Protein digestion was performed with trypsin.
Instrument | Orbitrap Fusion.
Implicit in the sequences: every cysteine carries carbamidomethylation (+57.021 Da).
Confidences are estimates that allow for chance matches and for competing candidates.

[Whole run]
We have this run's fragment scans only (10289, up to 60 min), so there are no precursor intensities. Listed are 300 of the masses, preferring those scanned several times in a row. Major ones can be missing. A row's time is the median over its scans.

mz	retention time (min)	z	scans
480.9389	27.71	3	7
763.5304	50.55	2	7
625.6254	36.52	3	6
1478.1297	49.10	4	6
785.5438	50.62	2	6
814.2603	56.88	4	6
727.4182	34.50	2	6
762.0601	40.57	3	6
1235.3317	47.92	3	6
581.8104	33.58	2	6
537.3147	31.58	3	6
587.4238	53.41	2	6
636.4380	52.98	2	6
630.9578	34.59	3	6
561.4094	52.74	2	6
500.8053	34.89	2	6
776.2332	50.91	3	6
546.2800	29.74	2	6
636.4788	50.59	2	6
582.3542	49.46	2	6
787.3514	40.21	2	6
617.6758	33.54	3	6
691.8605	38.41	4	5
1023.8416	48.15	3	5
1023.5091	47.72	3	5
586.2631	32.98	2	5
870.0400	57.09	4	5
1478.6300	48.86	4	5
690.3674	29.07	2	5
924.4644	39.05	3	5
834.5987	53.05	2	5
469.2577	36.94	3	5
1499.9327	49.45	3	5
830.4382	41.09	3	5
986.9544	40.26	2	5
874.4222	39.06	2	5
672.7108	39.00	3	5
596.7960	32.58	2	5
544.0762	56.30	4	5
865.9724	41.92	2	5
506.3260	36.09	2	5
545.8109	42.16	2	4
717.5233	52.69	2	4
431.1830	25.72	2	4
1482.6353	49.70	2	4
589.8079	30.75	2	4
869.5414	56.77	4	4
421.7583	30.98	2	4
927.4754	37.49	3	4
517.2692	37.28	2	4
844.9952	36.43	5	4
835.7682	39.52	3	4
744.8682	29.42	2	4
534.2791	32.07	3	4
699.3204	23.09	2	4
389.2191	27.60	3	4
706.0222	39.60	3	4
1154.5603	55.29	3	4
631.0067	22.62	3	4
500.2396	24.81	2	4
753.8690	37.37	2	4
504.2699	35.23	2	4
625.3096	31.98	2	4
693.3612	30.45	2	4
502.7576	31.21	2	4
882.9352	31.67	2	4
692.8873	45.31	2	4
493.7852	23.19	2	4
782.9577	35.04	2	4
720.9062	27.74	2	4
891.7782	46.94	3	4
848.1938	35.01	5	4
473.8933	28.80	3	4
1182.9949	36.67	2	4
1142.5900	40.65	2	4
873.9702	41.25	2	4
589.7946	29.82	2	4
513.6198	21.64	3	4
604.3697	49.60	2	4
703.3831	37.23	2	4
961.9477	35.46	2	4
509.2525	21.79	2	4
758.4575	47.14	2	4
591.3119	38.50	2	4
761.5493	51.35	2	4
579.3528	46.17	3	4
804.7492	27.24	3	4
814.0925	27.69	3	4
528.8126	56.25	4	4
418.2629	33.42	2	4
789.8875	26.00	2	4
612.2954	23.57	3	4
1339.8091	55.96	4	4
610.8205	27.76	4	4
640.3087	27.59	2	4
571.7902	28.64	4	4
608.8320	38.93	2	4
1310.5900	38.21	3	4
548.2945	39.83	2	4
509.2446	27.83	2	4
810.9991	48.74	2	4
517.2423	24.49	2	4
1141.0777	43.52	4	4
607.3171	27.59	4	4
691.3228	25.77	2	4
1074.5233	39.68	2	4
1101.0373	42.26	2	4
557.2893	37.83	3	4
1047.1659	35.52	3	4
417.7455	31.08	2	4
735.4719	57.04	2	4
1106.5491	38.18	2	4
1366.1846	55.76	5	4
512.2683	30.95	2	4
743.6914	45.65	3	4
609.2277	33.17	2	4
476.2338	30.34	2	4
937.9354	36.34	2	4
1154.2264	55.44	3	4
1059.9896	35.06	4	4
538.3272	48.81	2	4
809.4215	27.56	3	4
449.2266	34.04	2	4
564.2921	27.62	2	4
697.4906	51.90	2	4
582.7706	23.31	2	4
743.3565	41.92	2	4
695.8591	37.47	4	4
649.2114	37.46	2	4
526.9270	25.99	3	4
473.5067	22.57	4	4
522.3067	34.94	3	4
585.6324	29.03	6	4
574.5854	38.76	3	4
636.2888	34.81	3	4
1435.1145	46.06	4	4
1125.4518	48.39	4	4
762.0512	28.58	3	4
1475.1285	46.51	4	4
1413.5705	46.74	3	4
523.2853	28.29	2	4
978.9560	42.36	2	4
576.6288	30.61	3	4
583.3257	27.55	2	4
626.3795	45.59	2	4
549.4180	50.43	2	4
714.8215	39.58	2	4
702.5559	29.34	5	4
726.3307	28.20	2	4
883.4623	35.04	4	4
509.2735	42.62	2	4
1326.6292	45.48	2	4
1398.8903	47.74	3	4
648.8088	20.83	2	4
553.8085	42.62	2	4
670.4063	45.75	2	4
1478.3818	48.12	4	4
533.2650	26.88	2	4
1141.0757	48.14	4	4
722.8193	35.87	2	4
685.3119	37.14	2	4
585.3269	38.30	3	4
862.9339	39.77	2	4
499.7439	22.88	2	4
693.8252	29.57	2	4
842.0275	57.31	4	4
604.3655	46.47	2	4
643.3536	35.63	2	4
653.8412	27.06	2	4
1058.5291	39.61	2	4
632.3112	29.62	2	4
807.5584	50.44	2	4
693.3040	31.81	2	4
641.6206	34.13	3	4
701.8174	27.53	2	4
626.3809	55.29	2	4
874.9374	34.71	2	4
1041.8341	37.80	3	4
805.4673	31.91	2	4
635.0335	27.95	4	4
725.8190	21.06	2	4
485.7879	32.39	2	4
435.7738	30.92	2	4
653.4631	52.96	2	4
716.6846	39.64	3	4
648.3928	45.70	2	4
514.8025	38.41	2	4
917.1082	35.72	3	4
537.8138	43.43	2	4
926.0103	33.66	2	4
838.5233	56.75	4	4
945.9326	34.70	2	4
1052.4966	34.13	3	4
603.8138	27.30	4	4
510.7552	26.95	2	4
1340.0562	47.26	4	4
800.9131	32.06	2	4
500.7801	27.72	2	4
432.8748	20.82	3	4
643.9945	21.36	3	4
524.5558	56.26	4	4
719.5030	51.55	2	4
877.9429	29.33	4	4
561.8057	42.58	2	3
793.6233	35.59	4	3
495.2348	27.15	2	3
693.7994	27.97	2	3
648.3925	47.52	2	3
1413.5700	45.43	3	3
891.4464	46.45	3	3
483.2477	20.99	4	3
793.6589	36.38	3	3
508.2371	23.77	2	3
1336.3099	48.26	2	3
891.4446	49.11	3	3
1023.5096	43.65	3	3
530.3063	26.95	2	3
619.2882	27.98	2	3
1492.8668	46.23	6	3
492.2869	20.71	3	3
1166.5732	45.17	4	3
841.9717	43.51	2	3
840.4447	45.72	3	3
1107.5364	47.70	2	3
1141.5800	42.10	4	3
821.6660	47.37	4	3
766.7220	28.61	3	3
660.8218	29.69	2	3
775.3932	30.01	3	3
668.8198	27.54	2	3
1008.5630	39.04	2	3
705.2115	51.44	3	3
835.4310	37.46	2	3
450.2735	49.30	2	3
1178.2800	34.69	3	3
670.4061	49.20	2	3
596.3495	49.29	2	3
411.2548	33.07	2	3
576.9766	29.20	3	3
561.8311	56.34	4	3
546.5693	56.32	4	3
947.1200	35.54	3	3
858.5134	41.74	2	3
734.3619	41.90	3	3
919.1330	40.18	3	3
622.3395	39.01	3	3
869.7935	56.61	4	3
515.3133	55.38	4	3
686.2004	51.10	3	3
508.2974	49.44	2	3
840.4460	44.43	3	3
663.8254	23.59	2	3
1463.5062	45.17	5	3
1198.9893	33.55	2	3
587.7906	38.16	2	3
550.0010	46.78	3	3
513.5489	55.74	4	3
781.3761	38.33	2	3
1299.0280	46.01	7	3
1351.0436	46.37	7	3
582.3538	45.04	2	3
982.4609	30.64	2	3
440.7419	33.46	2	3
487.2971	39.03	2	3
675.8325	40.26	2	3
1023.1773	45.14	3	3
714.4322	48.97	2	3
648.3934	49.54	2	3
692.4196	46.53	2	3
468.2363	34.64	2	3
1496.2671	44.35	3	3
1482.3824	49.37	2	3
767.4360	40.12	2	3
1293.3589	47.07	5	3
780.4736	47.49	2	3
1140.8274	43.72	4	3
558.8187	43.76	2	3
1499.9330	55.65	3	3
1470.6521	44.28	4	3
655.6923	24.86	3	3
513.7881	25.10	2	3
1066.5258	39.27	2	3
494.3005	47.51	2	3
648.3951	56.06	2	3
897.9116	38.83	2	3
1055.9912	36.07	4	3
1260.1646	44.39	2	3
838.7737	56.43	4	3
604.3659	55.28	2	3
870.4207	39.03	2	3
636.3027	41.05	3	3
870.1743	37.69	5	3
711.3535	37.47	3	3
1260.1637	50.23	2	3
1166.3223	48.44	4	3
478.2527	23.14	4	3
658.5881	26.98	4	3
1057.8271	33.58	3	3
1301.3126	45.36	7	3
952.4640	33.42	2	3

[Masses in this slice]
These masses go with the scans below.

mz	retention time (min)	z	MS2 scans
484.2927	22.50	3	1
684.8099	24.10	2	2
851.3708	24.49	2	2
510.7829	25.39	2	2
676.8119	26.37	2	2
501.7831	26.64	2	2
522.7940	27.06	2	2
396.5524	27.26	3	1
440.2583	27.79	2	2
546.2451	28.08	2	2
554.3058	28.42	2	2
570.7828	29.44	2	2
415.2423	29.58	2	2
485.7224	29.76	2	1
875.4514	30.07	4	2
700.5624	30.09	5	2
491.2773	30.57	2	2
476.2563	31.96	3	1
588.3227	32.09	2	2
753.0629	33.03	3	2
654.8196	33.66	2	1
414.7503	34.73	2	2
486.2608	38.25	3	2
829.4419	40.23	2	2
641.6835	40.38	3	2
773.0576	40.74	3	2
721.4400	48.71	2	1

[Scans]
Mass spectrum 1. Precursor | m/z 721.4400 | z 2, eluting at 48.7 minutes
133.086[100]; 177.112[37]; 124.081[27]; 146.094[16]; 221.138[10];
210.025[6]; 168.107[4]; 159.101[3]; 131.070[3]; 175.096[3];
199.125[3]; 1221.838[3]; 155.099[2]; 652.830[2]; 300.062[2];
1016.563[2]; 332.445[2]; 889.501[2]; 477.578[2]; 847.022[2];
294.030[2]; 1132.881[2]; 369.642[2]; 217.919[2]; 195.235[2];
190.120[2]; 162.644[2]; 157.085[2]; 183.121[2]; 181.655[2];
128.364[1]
ID: unknown

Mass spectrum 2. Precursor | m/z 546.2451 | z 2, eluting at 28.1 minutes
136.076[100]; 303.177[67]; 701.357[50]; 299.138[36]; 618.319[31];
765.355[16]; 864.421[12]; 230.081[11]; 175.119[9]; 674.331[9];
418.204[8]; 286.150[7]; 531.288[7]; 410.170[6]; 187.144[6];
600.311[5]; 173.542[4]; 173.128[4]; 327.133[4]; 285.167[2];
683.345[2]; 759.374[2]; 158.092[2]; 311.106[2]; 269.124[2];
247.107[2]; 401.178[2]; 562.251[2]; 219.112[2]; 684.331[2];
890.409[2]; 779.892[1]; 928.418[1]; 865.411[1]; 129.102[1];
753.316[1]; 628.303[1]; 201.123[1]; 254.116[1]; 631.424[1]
ID: YYM[+15.9949]SLDQR
P(correct): 99%
Not ruled out: none in contention
Interpreted peaks:
ion	m/z
Y immonium	136.08
y1-NH3	158.09
internal SL-CO	173.13
y1	175.12
internal SL	201.12
y2-H2O	285.17
y2-NH3	286.15
a2	299.14
y2	303.18
internal YM[+15.9949]	311.11
b2	327.13
y3-NH3	401.18
b3-CH4SO	410.17
y3	418.20
y4	531.29
y5-H2O	600.31
y5	618.32
y6-CH4SO	701.36
y6	765.36
y7-CH4SO	864.42
y7	928.42

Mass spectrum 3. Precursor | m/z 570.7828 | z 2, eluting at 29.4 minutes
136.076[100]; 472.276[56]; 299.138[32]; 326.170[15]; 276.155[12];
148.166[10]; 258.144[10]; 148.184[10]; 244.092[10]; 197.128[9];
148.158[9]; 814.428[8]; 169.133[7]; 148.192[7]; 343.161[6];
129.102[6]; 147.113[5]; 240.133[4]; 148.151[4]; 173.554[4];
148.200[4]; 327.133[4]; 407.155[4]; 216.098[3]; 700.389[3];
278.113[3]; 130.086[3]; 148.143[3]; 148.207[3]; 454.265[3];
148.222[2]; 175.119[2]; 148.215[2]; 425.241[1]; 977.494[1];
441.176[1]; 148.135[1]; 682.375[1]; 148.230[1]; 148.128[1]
ID: YYNEVPVEK
P(correct): 99%
Not ruled out: none in contention
Interpreted peaks:
ion	m/z
y1-H2O	129.10
y1-NH3	130.09
Y immonium	136.08
y1	147.11
internal VP-CO	169.13
internal VP	197.13
internal NE-CO	216.10
internal NE	244.09
y2-H2O	258.14
y2	276.16
internal YN	278.11
a2	299.14
internal EVP	326.17
b2	327.13
internal NEV	343.16
internal YNE	407.16
internal EVPV	425.24
b3	441.18
y4-H2O	454.27
y4	472.28
y6-H2O	682.38
y6	700.39
y7	814.43
y8	977.49

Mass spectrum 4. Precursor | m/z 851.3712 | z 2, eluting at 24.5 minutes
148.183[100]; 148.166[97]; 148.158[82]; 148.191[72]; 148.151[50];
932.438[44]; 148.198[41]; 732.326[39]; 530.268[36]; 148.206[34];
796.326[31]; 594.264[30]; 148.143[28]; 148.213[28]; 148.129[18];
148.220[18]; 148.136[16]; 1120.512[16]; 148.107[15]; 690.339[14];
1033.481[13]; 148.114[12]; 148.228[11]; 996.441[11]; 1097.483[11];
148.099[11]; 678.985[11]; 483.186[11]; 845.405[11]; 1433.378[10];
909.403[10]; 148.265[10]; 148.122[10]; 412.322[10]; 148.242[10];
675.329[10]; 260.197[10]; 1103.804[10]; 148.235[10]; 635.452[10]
ID: SGATSNSTSISDGM[+15.9949]SQR
P(correct): 90%
Not ruled out: none in contention
Interpreted peaks:
ion	m/z
y5-CH4SO	530.27
y5	594.26
y7-CH4SO	732.33
y7	796.33
y8-CH4SO	845.41
y8	909.40
y9-CH4SO	932.44
y9	996.44
y10-CH4SO	1033.48
y10	1097.48
y11-CH4SO	1120.51

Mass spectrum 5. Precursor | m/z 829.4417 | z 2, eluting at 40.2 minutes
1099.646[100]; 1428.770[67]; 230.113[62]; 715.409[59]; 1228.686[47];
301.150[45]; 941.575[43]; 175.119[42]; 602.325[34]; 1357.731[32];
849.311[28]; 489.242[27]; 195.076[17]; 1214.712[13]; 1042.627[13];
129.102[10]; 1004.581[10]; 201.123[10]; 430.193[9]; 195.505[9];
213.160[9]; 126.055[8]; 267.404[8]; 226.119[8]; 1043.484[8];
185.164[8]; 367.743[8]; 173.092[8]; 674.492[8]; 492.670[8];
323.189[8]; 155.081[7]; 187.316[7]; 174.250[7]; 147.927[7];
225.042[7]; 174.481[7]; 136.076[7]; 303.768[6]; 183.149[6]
ID: TQAEEGTLIILAAGDR
P(correct): 99%
Not ruled out: none in contention
Interpreted peaks:
ion	m/z
y1	175.12
b2	230.11
b3	301.15
b4	430.19
y5	489.24
y6	602.33
y7	715.41
y9	941.58
y10	1042.63
y11	1099.65
y12	1228.69
y13	1357.73
y14	1428.77

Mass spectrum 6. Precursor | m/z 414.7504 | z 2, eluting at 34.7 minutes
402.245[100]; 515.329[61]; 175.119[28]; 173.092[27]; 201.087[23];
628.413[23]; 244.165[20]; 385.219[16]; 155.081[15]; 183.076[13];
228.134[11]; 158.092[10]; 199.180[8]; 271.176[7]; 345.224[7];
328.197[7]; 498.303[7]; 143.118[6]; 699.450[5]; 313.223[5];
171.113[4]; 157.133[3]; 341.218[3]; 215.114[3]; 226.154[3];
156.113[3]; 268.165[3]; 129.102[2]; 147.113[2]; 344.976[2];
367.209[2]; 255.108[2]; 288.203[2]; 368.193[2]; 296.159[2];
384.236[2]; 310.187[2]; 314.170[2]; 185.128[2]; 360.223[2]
ID: EALLGGLR
P(correct): 99%
Not ruled out: none in contention
Interpreted peaks:
ion	m/z
internal LG-CO	143.12
internal AL-CO	157.13
y1-NH3	158.09
internal LG	171.11
a2	173.09
y1	175.12
b2-H2O	183.08
internal AL	185.13
b2	201.09
internal LGG	228.13
y2-NH3	271.18
y2	288.20
b3-H2O	296.16
b3	314.17
y3-NH3	328.20
internal LLGG	341.22
y3	345.22
y4-H2O	384.24
y4-NH3	385.22
y4	402.25
y5-NH3	498.30
y5	515.33
y6	628.41
y7	699.45

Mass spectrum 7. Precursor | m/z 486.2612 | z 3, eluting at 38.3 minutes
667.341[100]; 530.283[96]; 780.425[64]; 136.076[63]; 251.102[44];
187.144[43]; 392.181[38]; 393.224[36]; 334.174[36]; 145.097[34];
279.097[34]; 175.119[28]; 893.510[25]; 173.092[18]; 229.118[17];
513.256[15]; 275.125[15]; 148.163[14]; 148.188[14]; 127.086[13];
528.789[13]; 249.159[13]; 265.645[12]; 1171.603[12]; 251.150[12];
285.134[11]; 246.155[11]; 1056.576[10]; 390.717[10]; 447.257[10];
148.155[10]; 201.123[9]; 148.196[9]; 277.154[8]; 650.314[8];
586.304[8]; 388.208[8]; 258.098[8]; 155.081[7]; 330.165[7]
ID: ATLDYLLHHFAR
P(correct): 99%
Not ruled out: none in contention
Interpreted peaks:
ion	m/z
Y immonium	136.08
a2	145.10
b2-H2O	155.08
b2	173.09
y1	175.12
internal LD-CO	201.12
internal LD	229.12
y2	246.16
internal YL-CO	249.16
internal DY-CO	251.10
internal LH	251.15
y4^2	265.65
internal HH	275.13
internal YL	277.15
internal DY	279.10
internal HF	285.13
internal TLD	330.17
y5^2	334.17
internal LHH	388.21
y6^2	390.72
internal LDY	392.18
y3	393.22
y7^2	447.26
y4-NH3	513.26
y8^2	528.79
y4	530.28
y9^2	586.30
y5-NH3	650.31
y5	667.34
y6	780.43
y7	893.51
y8	1056.58
y9	1171.60

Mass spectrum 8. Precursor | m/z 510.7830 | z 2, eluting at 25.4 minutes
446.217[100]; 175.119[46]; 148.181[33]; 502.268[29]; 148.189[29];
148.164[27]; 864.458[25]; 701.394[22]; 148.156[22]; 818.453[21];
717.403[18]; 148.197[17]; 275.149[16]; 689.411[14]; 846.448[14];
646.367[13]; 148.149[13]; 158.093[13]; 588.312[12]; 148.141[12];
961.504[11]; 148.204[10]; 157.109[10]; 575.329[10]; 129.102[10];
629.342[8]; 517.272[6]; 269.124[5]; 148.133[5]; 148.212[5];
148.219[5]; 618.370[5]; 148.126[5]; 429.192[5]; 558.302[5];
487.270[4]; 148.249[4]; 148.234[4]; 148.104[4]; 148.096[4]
ID: RYLAAAAER
P(correct): 99%
Not ruled out: none in contention
Interpreted peaks:
ion	m/z
y1-H2O	157.11
y1-NH3	158.09
y1	175.12
b4-NH3	487.27
precursor-NH3^2	502.27
y5	517.27
b5-NH3	558.30
b5	575.33
y6	588.31
a6	618.37
b6-NH3	629.34
b6	646.37
a7	689.41
y7	701.39
b7	717.40
a8	818.45
b8	846.45
y8	864.46

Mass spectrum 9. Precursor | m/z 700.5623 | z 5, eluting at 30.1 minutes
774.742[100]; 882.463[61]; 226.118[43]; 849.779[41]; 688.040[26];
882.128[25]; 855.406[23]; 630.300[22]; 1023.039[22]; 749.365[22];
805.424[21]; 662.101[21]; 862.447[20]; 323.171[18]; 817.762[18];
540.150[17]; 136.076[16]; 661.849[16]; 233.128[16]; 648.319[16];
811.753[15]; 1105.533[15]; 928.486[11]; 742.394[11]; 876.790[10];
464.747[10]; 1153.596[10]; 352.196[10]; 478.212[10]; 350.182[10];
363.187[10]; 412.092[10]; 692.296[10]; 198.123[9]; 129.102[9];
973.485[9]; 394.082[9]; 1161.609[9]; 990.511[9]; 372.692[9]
ID: KHNSYPQPPQPYPAQRPPGPR[+14.0157]YPPYTTPPR
P(correct): 35%
Not ruled out: something else, probability 65%
Interpreted peaks:
ion	m/z
Y immonium	136.08
internal PQ-CO	198.12
internal PQ	226.12
internal PQP	323.17
y3-NH3	352.20
y8^2	464.75
b5	630.30
y18^3	688.04
y19^3	742.39
y20^3	774.74
y14^2	805.42
y22^3	849.78
b7	855.41
y23^3	882.13
y23^3 iso1	882.46
y8	928.49
y18-NH3^2	1023.04
y20^2	1161.61

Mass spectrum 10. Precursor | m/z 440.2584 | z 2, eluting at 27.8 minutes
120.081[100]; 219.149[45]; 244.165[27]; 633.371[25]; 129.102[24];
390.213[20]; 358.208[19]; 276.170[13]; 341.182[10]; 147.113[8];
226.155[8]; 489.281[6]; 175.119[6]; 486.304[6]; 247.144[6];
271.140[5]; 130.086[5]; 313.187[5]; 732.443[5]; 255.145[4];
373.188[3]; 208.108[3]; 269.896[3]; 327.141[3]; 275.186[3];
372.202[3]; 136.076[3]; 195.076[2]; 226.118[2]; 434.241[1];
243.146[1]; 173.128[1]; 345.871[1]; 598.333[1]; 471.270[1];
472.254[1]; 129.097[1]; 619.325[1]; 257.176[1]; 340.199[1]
ID: FVFKNPK
P(correct): 99%
Not ruled out: none in contention
Interpreted peaks:
ion	m/z
F immonium	120.08
y1-H2O	129.10
y1-NH3	130.09
y1	147.11
a2	219.15
y2-H2O	226.16
internal KN	243.15
y2	244.17
b2	247.14
internal FK	276.17
y3-H2O	340.20
y3-NH3	341.18
y3	358.21
internal FKN	390.21
y4	486.30
internal VFKN	489.28
b5-NH3	619.33
y5	633.37
y6	732.44

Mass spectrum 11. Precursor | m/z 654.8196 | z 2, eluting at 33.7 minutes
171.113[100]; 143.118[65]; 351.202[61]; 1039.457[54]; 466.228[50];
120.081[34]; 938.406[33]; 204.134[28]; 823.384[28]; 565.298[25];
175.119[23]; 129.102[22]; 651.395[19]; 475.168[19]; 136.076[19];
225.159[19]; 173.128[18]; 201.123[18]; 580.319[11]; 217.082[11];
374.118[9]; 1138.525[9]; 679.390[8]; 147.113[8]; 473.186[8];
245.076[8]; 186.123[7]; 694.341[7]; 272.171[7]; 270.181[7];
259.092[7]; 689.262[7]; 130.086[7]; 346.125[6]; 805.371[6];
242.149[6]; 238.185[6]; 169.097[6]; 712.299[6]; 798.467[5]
ID: VAVTDEEVDFGK
P(correct): 99%
Not ruled out: none in contention
Interpreted peaks:
ion	m/z
F immonium	120.08
y1-H2O	129.10
y1-NH3	130.09
a2	143.12
y1	147.11
b2	171.11
internal VT-CO	173.13
y2-H2O	186.12
internal VT	201.12
y2	204.13
internal TD	217.08
internal DE	245.08
internal EE	259.09
b3	270.18
internal TDE	346.13
y3	351.20
internal DEE	374.12
y4	466.23
internal DEEV	473.19
internal TDEE	475.17
y5	565.30
y6	694.34
y7-H2O	805.37
y7	823.38
y8	938.41
y9	1039.46
y10	1138.53

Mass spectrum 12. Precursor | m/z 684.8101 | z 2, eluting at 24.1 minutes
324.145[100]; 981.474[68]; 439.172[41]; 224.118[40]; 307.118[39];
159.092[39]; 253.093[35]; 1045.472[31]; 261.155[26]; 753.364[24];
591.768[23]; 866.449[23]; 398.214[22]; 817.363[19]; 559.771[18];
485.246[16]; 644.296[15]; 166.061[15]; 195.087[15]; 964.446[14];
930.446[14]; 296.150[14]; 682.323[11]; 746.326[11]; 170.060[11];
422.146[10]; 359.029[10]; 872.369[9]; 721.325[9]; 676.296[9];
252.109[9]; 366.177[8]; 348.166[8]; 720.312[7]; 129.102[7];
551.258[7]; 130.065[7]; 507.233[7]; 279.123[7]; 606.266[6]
ID: WHDIANM[+15.9949]SHNK
P(correct): 99%
Not ruled out: none in contention
Interpreted peaks:
ion	m/z
y1-H2O	129.10
W immonium	159.09
internal HN	252.11
internal HD	253.09
y2	261.16
a2	296.15
b2	324.15
internal HDI	366.18
y3	398.21
b3	439.17
y4	485.25
y10-CH4SO^2	559.77
y10^2	591.77
precursor-NH3^2	676.30
y6-CH4SO	682.32
b6-NH3	720.31
y6	746.33
y7-CH4SO	753.36
y7	817.36
y8-CH4SO	866.45
y8	930.45
y9-CH4SO	981.47
y9	1045.47

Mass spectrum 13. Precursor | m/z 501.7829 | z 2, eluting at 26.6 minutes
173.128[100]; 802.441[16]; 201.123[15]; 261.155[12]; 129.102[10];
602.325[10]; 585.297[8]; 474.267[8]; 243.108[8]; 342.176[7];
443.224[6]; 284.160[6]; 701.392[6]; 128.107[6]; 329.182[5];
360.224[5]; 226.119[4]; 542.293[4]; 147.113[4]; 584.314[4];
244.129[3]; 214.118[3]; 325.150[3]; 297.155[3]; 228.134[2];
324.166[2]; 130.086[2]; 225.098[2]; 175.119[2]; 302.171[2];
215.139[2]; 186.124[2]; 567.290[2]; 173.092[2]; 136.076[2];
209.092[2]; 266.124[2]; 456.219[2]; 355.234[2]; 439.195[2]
ID: SITVQNVNK
P(correct): 99%
Not ruled out: none in contention
Interpreted peaks:
ion	m/z
y1-H2O	129.10
y1-NH3	130.09
y1	147.11
a2	173.13
internal NV-CO	186.12
b2	201.12
internal NV	214.12
internal IT	215.14
internal VQ	228.13
internal QN	243.11
y2-NH3	244.13
y2	261.16
b3-H2O	284.16
b3	302.17
internal TVQ	329.18
internal VQN	342.18
y3	360.22
internal TVQN	443.22
internal QNVN	456.22
y4	474.27
y5-NH3	585.30
y5	602.33
y6	701.39
y7	802.44

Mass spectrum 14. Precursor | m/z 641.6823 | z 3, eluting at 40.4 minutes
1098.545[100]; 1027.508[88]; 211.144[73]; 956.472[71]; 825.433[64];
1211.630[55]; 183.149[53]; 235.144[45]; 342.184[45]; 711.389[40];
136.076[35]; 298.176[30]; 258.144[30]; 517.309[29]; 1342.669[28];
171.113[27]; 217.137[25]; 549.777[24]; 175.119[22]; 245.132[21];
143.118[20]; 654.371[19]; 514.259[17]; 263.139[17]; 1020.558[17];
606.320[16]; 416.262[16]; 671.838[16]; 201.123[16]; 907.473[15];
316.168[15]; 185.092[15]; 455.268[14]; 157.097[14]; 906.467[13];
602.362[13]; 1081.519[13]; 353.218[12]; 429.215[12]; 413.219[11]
ID: LGISPLMLAAMNGHTAAVR
P(correct): 99%
Not ruled out: none in contention
Interpreted peaks:
ion	m/z
a2	143.12
internal SP-CO	157.10
b2	171.11
y1	175.12
internal PL-CO	183.15
internal SP	185.09
internal IS	201.12
internal PL	211.14
internal LM-CO	217.14
internal LM	245.13
internal GIS	258.14
internal ISP	298.18
internal MLA	316.17
internal PLM	342.18
b4-H2O	353.22
y8^2	413.22
y4	416.26
internal SPLM	429.22
internal PLML	455.27
y10^2	514.26
y5	517.31
y11^2	549.78
y12^2	606.32
y6	654.37
y13^2	671.84
y7	711.39
y8	825.43
y9	956.47
y10	1027.51
y11-NH3	1081.52
y11	1098.55
y12	1211.63
y13	1342.67

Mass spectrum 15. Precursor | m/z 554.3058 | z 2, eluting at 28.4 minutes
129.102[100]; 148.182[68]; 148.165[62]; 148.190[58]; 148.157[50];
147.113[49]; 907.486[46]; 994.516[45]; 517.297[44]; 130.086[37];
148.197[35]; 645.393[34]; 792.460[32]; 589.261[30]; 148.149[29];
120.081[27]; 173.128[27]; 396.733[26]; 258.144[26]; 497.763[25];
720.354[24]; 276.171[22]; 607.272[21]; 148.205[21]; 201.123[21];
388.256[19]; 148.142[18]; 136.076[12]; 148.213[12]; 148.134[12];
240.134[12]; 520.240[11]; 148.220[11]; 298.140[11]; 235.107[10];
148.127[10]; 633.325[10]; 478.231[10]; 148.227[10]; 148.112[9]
ID: LSDFKELQK
P(correct): 99%
Not ruled out: none in contention
Interpreted peaks:
ion	m/z
F immonium	120.08
y1-H2O	129.10
y1-NH3	130.09
y1	147.11
a2	173.13
b2	201.12
y2-NH3	258.14
internal FK	276.17
b3-H2O	298.14
y3	388.26
y6^2	396.73
internal SDFK	478.23
y8^2	497.76
y4	517.30
internal DFKE	520.24
y5	645.39
b6	720.35
y6	792.46
y7	907.49
y8	994.52

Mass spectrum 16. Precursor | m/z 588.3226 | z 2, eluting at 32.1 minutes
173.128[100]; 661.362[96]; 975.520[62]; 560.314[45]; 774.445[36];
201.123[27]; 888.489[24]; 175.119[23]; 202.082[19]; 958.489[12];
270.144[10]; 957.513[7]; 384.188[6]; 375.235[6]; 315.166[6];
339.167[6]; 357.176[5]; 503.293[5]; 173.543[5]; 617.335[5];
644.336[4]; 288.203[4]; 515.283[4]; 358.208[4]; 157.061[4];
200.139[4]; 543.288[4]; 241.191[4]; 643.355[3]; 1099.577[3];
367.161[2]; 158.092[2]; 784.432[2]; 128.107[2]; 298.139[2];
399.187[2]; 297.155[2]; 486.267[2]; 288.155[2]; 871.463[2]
ID: SLSNLTGQSLR
P(correct): 99%
Not ruled out: none in contention
Interpreted peaks:
ion	m/z
y1-NH3	158.09
a2	173.13
y1	175.12
b2	201.12
internal SN	202.08
b3-H2O	270.14
b3	288.16
y2	288.20
internal LSN-H2O	297.16
internal LSN	315.17
y3-NH3	358.21
y3	375.24
b4-H2O	384.19
y4-NH3	486.27
y4	503.29
b5	515.28
y5-NH3	543.29
y5	560.31
y6-H2O	643.36
y6-NH3	644.34
y6	661.36
y7	774.45
y8-NH3	871.46
y8	888.49
y9-H2O	957.51
y9-NH3	958.49
y9	975.52

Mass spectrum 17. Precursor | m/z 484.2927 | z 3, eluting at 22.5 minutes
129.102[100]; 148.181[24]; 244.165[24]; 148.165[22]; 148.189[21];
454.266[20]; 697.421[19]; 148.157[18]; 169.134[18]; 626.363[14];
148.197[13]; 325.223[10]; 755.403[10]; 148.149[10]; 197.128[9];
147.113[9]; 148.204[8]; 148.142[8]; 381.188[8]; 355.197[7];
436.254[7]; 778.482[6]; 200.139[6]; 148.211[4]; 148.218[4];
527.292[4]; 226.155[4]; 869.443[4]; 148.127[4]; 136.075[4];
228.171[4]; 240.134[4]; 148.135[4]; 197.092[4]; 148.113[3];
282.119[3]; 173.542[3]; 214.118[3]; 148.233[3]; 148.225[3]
ID: AKETPVKPVKEPK
P(correct): 99%
Not ruled out: none in contention
Interpreted peaks:
ion	m/z
y1-H2O	129.10
y1	147.11
b2	200.14
y2-H2O	226.16
y2	244.17
y3-H2O	355.20
y6	697.42

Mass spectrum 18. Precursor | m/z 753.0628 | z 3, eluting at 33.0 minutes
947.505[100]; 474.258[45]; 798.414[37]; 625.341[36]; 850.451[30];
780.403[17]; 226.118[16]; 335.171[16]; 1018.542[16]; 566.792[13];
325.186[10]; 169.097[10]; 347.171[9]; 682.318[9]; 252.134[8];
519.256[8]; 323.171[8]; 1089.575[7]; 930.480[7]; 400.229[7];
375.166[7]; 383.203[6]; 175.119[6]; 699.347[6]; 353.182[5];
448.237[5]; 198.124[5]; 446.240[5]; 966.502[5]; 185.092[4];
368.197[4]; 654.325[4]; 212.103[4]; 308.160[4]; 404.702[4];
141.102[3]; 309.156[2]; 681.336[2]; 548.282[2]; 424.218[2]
ID: QPVPGGYVPATTAAPPQPQPQR
P(correct): 99%
Not ruled out: none in contention
Interpreted peaks:
ion	m/z
internal PA-CO	141.10
internal PA	169.10
y1	175.12
a2	198.12
internal PGG	212.10
b2	226.12
b3-NH3	308.16
internal PPQ	323.17
b3	325.19
internal PGGY	375.17
y3-NH3	383.20
y3	400.23
y8^2	474.26
b6-NH3	519.26
internal PPQPQ	548.28
y5	625.34
b7-H2O	681.34
b7-NH3	682.32
b7	699.35
b8-H2O	780.40
b8	798.41
y7	850.45
y8-NH3	930.48
y8	947.51
b10	966.50
y9	1018.54
y10	1089.58

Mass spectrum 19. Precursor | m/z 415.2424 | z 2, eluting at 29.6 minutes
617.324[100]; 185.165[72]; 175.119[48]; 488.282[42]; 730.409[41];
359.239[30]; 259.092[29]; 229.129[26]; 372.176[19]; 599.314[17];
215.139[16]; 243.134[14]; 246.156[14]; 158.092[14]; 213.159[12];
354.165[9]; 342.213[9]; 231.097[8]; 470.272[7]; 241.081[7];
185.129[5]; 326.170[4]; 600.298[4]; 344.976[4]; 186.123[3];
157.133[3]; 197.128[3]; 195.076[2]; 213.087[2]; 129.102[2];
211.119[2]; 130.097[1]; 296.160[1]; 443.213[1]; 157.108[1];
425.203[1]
ID: VLEEIAR
P(correct): 99%
Not ruled out: none in contention
Interpreted peaks:
ion	m/z
y1-H2O	157.11
internal IA-CO	157.13
y1-NH3	158.09
y1	175.12
internal IA	185.13
a2	185.17
b2	213.16
internal LE-CO	215.14
y2-NH3	229.13
internal EE-CO	231.10
internal EE-H2O	241.08
internal LE	243.13
y2	246.16
internal EE	259.09
y3-NH3	342.21
internal LEE-H2O	354.17
y3	359.24
internal LEE	372.18
internal EEIA	443.21
y4-H2O	470.27
y4	488.28
y5-H2O	599.31
y5-NH3	600.30
y5	617.32
y6	730.41

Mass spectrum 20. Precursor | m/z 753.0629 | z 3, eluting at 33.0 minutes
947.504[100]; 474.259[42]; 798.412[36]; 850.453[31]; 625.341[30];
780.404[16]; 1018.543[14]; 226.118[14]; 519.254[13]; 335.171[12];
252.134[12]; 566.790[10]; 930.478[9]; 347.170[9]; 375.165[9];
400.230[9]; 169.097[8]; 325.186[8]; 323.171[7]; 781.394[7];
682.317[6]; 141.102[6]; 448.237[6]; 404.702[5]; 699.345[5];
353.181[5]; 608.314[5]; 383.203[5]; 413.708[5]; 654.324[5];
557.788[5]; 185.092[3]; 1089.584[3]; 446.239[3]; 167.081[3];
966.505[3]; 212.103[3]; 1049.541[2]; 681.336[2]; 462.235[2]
Same precursor as scan 18 and at about the same time. Recurring here: scan 18's b10, y3, y5, y7, y8, y8^2, y9 and y10.
ID: QPVPGGYVPATTAAPPQPQPQR
P(correct): 99%
Not ruled out: none in contention
Interpreted peaks:
ion	m/z
internal PA-CO	141.10
internal PA	169.10
internal PGG	212.10
b2	226.12
internal PPQ	323.17
b3	325.19
internal PGGY	375.17
y3-NH3	383.20
y3	400.23
b5-NH3	462.24
y8^2	474.26
b6-NH3	519.25
y5-NH3	608.31
y5	625.34
b7-H2O	681.34
b7-NH3	682.32
b7	699.35
b8-H2O	780.40
b8-NH3	781.39
b8	798.41
y7	850.45
y8-NH3	930.48
y8	947.50
b10	966.51
y9	1018.54
b11-H2O	1049.54
y10	1089.58

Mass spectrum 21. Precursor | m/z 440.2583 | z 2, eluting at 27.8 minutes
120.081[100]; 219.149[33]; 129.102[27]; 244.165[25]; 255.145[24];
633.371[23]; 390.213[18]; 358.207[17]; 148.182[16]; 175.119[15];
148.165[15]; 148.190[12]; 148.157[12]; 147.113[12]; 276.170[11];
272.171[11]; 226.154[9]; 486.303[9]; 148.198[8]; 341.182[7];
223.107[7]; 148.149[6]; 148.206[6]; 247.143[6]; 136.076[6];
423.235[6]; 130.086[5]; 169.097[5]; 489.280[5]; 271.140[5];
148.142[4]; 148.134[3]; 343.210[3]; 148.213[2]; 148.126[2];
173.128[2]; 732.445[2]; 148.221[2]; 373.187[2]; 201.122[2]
The same precursor as scan 10 and at about the same time. Shared peaks include that scan's b2, y1, y2, y3, y4, y5 and y6.
ID: FVFKNPK
P(correct): 99%
Not ruled out: none in contention
Interpreted peaks:
ion	m/z
F immonium	120.08
y1-H2O	129.10
y1-NH3	130.09
y1	147.11
a2	219.15
y2-H2O	226.15
y2	244.17
b2	247.14
internal FK	276.17
y3-NH3	341.18
y3	358.21
internal FKN	390.21
y4	486.30
internal VFKN	489.28
y5	633.37
y6	732.45

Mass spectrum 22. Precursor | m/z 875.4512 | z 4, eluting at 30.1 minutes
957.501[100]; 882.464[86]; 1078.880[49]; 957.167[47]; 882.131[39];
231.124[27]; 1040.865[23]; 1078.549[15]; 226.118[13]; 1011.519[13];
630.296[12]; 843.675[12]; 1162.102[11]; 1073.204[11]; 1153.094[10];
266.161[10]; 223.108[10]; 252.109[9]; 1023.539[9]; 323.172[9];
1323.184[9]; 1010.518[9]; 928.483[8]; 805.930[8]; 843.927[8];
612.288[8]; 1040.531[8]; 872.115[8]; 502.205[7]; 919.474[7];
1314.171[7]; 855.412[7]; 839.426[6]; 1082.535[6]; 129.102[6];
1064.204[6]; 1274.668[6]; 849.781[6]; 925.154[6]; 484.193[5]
ID: KHNSYPQPPQPYPAQR[+14.0157]PPGPRYPPYTTPPR
P(correct): 15%
Not ruled out: KHNSYPQPPQPYPAQRPPGPR[+14.0157]YPPYTTPPR, probability 15%; something else, probability 70%
The fragments leave the site open.
Interpreted peaks under the best match:
ion	m/z
b2	266.16
internal PQP	323.17
internal HNSY	502.21
b5-H2O	612.29
b5	630.30
y22^3	849.78
b7	855.41
y23^3	882.13
y23^3 iso1	882.46
y8	928.48
y25^3	957.17
y25^3 iso1	957.50
b26^3	1010.52
y26^3	1011.52
y27^3	1040.53
y27^3 iso1	1040.87
y28^3	1078.55
y28^3 iso1	1078.88
y20-NH3^2	1153.09
y23-NH3^2	1314.17

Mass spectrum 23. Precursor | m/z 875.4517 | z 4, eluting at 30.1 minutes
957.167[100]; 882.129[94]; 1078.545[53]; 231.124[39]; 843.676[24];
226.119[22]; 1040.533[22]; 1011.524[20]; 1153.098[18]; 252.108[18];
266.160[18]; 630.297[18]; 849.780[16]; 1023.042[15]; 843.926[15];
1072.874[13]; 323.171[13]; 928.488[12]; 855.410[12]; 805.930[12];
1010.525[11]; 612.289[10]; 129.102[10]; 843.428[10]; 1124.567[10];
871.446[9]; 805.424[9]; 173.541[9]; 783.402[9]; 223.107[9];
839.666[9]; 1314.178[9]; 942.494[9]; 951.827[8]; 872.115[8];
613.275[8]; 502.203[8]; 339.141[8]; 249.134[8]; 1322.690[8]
ID: KHNSYPQPPQPYPAQRPPGPR[+14.0157]YPPYTTPPR
P(correct): 30%
Not ruled out: something else, probability 70%
Interpreted peaks:
ion	m/z
internal PQ	226.12
b2-NH3	249.13
internal HN	252.11
b2	266.16
internal PQP	323.17
internal HNS	339.14
internal HNSY	502.20
b5-H2O	612.29
b5-NH3	613.28
b5	630.30
y14^2	805.42
y14^2 iso1	805.93
y29^4	843.43
y29^4 iso1	843.68
y29^4 iso2	843.93
y22^3	849.78
b7	855.41
y23^3	882.13
y8	928.49
y25^3	957.17
y26^3	1011.52
y18-NH3^2	1023.04
y27^3	1040.53
y28^3	1078.55
y20-NH3^2	1153.10
y23-NH3^2	1314.18
y23^2	1322.69

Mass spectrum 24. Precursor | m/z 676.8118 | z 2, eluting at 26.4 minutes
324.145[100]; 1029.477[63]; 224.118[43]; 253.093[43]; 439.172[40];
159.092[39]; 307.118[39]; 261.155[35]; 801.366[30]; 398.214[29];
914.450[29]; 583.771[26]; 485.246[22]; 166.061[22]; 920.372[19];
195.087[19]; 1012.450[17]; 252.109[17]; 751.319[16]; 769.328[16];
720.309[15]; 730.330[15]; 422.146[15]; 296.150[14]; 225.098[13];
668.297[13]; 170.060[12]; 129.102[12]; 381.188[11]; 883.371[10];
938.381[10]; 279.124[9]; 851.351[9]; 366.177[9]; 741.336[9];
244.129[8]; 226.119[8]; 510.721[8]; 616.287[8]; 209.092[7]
Against scan 12, the neutral mass is about 16.00 Da lighter. Recurring here: scan 12's b2, b3, y2, y3 and y4. Shifted by that mass, divided by the ion's charge: scan 12's y6 to 730.33, y7 to 801.37, y8 to 914.45, y9 to 1029.48, y10^2 to 583.77.
ID: WHDIANMSHNK
P(correct): 99%
Not ruled out: none in contention
Interpreted peaks:
ion	m/z
y1-H2O	129.10
W immonium	159.09
internal SH	225.10
y2-NH3	244.13
internal HN	252.11
internal HD	253.09
y2	261.16
a2	296.15
b2	324.15
internal HDI	366.18
y3-NH3	381.19
y3	398.21
b3	439.17
y4	485.25
y10^2	583.77
y5	616.29
precursor-NH3^2	668.30
b6-NH3	720.31
y6	730.33
y7	801.37
b7-NH3	851.35
y8	914.45
b8-NH3	938.38
y9-NH3	1012.45
y9	1029.48

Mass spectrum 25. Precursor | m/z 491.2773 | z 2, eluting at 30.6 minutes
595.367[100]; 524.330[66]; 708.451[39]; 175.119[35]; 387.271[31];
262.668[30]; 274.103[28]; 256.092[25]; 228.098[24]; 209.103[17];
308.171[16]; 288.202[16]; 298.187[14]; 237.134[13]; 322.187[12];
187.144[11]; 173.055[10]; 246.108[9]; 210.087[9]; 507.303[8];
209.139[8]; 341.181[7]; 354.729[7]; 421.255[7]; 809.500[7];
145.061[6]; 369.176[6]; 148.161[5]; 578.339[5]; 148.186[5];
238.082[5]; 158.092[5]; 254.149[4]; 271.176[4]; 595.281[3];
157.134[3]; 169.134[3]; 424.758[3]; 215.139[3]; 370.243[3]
ID: DGTLAHVLR
P(correct): 99%
Not ruled out: none in contention
Interpreted peaks:
ion	m/z
a2	145.06
y1-NH3	158.09
b2	173.06
y1	175.12
internal TL-CO	187.14
internal AH	209.10
internal HV-CO	209.14
internal TL	215.14
internal HV	237.13
a3	246.11
b3-H2O	256.09
y4^2	262.67
y2-NH3	271.18
b3	274.10
y2	288.20
y5^2	298.19
internal AHV	308.17
internal LAH	322.19
y6^2	354.73
b4-H2O	369.18
y3-NH3	370.24
y3	387.27
internal LAHV	421.26
y8-H2O^2	424.76
y4-NH3	507.30
y4	524.33
y5-NH3	578.34
b6	595.28
y5	595.37
y6	708.45
y7	809.50

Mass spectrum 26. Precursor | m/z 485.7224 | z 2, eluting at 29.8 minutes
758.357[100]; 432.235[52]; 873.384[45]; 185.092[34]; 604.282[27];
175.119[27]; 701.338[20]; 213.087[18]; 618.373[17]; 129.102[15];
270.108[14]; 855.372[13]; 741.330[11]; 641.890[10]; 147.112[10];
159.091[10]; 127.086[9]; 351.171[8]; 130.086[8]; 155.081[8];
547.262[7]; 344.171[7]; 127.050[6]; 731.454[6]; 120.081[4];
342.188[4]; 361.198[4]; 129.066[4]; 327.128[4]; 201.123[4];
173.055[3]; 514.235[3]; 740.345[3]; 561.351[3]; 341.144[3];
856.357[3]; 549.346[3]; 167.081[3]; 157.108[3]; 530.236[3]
ID: PDGPGDAWR
P(correct): 99%
Not ruled out: none in contention
Interpreted peaks:
ion	m/z
internal GP-CO	127.09
internal GP	155.08
y1-H2O	157.11
W immonium	159.09
internal DG	173.06
y1	175.12
a2	185.09
b2	213.09
b3	270.11
internal DGPG	327.13
internal PGDA	341.14
y2-NH3	344.17
y6^2	351.17
y2	361.20
y3	432.24
y4-NH3	530.24
y4	547.26
y5	604.28
y6	701.34
y7-H2O	740.35
y7-NH3	741.33
y7	758.36
y8-H2O	855.37
y8-NH3	856.36
y8	873.38

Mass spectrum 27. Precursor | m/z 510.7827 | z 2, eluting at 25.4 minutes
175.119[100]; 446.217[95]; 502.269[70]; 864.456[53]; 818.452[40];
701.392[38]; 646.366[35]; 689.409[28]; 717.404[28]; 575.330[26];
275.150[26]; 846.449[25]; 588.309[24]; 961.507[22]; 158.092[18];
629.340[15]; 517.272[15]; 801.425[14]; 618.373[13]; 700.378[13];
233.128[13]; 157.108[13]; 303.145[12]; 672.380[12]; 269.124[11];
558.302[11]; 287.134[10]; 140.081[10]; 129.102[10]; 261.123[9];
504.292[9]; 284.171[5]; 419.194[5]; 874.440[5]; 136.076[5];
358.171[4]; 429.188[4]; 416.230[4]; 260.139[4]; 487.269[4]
The same precursor as scan 8 and at about the same time. Recurring here: scan 8's b6, b7, b8, y1, y5, y6, y7 and y8.
ID: RYLAAAAER
P(correct): 99%
Not ruled out: none in contention
Interpreted peaks:
ion	m/z
Y immonium	136.08
y1-H2O	157.11
y1-NH3	158.09
y1	175.12
y2-NH3	287.13
b2-NH3	303.15
y3-NH3	358.17
b3-NH3	416.23
b4-NH3	487.27
precursor-NH3^2	502.27
b4	504.29
y5	517.27
b5-NH3	558.30
b5	575.33
y6	588.31
a6	618.37
b6-NH3	629.34
b6	646.37
a7	689.41
b7-NH3	700.38
y7	701.39
b7	717.40
a8	818.45
b8	846.45
y8	864.46

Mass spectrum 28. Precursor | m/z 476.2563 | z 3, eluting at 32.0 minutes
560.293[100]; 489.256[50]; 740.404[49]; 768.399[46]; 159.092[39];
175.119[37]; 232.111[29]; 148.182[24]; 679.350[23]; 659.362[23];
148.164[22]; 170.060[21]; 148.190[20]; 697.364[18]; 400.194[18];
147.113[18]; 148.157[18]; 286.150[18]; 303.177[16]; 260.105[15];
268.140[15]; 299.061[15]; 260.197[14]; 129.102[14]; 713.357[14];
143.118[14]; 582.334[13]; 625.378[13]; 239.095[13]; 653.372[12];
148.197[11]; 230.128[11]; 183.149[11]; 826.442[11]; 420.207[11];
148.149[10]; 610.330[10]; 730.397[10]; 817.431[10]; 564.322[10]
ID: DQRPISAVAWQR
P(correct): 99%
Not ruled out: none in contention
Interpreted peaks:
ion	m/z
W immonium	159.09
y1	175.12
y2-NH3	286.15
y2	303.18
b3	400.19
y3	489.26
y4	560.29
a5	582.33
b5	610.33
y5	659.36
b6-H2O	679.35
b6	697.36
y6	730.40
a7	740.40
b7	768.40
y7	817.43

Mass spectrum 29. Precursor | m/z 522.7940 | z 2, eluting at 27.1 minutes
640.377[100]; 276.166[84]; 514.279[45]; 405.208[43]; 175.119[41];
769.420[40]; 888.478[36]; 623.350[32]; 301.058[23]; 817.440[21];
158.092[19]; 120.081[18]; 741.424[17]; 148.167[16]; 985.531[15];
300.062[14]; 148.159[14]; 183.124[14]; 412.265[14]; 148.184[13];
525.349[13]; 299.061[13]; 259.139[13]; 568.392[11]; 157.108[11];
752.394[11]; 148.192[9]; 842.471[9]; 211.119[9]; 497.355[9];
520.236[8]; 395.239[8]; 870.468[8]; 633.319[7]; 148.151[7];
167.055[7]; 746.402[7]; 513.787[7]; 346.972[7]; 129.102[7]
ID: RAALLDETR
P(correct): 99%
Not ruled out: none in contention
Interpreted peaks:
ion	m/z
y1-H2O	157.11
y1-NH3	158.09
y1	175.12
b2-NH3	211.12
y2-NH3	259.14
y2	276.17
b4-NH3	395.24
y3	405.21
b4	412.27
a5	497.36
precursor-H2O^2	513.79
precursor-NH3^2	514.28
y4	520.24
b5	525.35
b6-NH3	623.35
y5	633.32
b6	640.38
a7	741.42
y6	746.40
b7-NH3	752.39
b7	769.42
y7	817.44
a8	842.47
b8	870.47
y8	888.48

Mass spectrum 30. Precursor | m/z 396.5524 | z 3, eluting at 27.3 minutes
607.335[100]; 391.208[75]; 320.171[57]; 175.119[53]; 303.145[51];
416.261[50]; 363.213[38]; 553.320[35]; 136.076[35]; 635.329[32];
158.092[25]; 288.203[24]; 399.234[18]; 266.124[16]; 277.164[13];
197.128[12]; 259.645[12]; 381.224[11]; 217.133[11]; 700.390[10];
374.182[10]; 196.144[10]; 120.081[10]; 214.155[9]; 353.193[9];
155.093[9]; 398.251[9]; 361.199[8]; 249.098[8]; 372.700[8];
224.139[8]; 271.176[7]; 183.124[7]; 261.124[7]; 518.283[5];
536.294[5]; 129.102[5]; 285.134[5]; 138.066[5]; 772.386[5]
ID: YRAPFHQLR
P(correct): 99%
Not ruled out: none in contention
Interpreted peaks:
ion	m/z
F immonium	120.08
Y immonium	136.08
y1-NH3	158.09
y1	175.12
internal HQ	266.12
y2-NH3	271.18
y4^2	277.16
internal FH	285.13
y2	288.20
b2-NH3	303.15
b2	320.17
a3	363.21
b3-NH3	374.18
b3	391.21
y3-H2O	398.25
y3-NH3	399.23
y3	416.26
y4-NH3	536.29
y4	553.32
a5	607.34
b5	635.33
y5	700.39
b6	772.39

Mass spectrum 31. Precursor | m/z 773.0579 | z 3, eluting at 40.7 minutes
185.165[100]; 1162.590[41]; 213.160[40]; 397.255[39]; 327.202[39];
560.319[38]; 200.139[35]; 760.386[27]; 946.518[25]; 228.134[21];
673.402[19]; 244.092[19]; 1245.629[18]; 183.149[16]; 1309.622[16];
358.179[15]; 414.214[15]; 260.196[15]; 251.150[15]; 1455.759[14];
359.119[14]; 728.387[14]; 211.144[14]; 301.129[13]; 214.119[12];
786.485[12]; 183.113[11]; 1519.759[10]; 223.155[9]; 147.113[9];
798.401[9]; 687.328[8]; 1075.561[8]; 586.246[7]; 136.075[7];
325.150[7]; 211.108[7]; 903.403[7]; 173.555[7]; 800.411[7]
ID: LVNLNEDPLM[+15.9949]SECLLYHIK
P(correct): 99%
Not ruled out: none in contention
Interpreted peaks:
ion	m/z
Y immonium	136.08
y1	147.11
internal PL-CO	183.15
a2	185.17
internal NL-CO	200.14
internal PL	211.14
b2	213.16
internal VN	214.12
internal HI-CO	223.16
internal NL	228.13
internal NE	244.09
internal HI	251.15
y2	260.20
internal YH	301.13
b3	327.20
internal PLM[+15.9949]	358.18
internal NED	359.12
y3	397.26
internal LYH	414.21
y4	560.32
y5	673.40
y12-CH4SO^2	728.39
y12^2	760.39
y6	786.49
b7	798.40
y7	946.52
y8	1075.56
y9	1162.59
y10-CH4SO	1245.63
y10	1309.62
y12-CH4SO	1455.76
y12	1519.76

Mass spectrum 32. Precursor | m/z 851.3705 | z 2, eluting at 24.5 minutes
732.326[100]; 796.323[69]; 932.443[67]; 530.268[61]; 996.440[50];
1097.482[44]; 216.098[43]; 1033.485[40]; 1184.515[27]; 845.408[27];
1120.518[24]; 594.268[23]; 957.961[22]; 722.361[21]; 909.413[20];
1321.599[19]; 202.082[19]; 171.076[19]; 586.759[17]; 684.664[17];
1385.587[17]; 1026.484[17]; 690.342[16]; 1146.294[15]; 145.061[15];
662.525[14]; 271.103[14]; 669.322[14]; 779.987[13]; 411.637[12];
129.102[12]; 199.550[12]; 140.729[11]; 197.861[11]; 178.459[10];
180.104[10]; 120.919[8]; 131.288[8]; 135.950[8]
The same precursor as scan 4 and at about the same time. Shared peaks include scan 4's y5, y7, y8, y9 and y10.
ID: SGATSNSTSISDGM[+15.9949]SQR
P(correct): 99%
Not ruled out: none in contention
Interpreted peaks:
ion	m/z
b2	145.06
b3	216.10
y5-CH4SO	530.27
y5	594.27
y7-CH4SO	732.33
y7	796.32
y8-CH4SO	845.41
y8	909.41
y9-CH4SO	932.44
y9	996.44
y10-CH4SO	1033.49
y10	1097.48
y11-CH4SO	1120.52
y11	1184.52
y13-CH4SO	1321.60
y13	1385.59

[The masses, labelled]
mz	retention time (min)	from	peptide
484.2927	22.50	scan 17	AKETPVKPVKEPK
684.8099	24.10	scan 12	WHDIANM[+15.9949]SHNK
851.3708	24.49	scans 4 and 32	SGATSNSTSISDGM[+15.9949]SQR
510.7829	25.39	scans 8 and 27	RYLAAAAER
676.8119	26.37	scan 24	WHDIANMSHNK
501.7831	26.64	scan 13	SITVQNVNK
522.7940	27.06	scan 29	RAALLDETR
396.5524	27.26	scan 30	YRAPFHQLR
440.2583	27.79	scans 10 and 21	FVFKNPK
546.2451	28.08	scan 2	YYM[+15.9949]SLDQR
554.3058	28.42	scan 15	LSDFKELQK
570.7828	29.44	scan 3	YYNEVPVEK
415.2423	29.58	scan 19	VLEEIAR
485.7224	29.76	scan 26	PDGPGDAWR
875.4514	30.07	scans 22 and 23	KHNSYPQPPQPYPAQRPPGPR[+14.0157]YPPYTTPPR (only a guess)
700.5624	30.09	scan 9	KHNSYPQPPQPYPAQRPPGPR[+14.0157]YPPYTTPPR (only a guess)
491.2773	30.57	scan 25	DGTLAHVLR
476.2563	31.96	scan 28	DQRPISAVAWQR
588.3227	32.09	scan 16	SLSNLTGQSLR
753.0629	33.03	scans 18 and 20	QPVPGGYVPATTAAPPQPQPQR
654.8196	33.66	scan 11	VAVTDEEVDFGK
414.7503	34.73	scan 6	EALLGGLR
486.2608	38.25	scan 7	ATLDYLLHHFAR
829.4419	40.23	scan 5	TQAEEGTLIILAAGDR
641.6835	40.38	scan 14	LGISPLMLAAMNGHTAAVR
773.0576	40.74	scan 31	LVNLNEDPLM[+15.9949]SECLLYHIK
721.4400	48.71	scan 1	unlabelled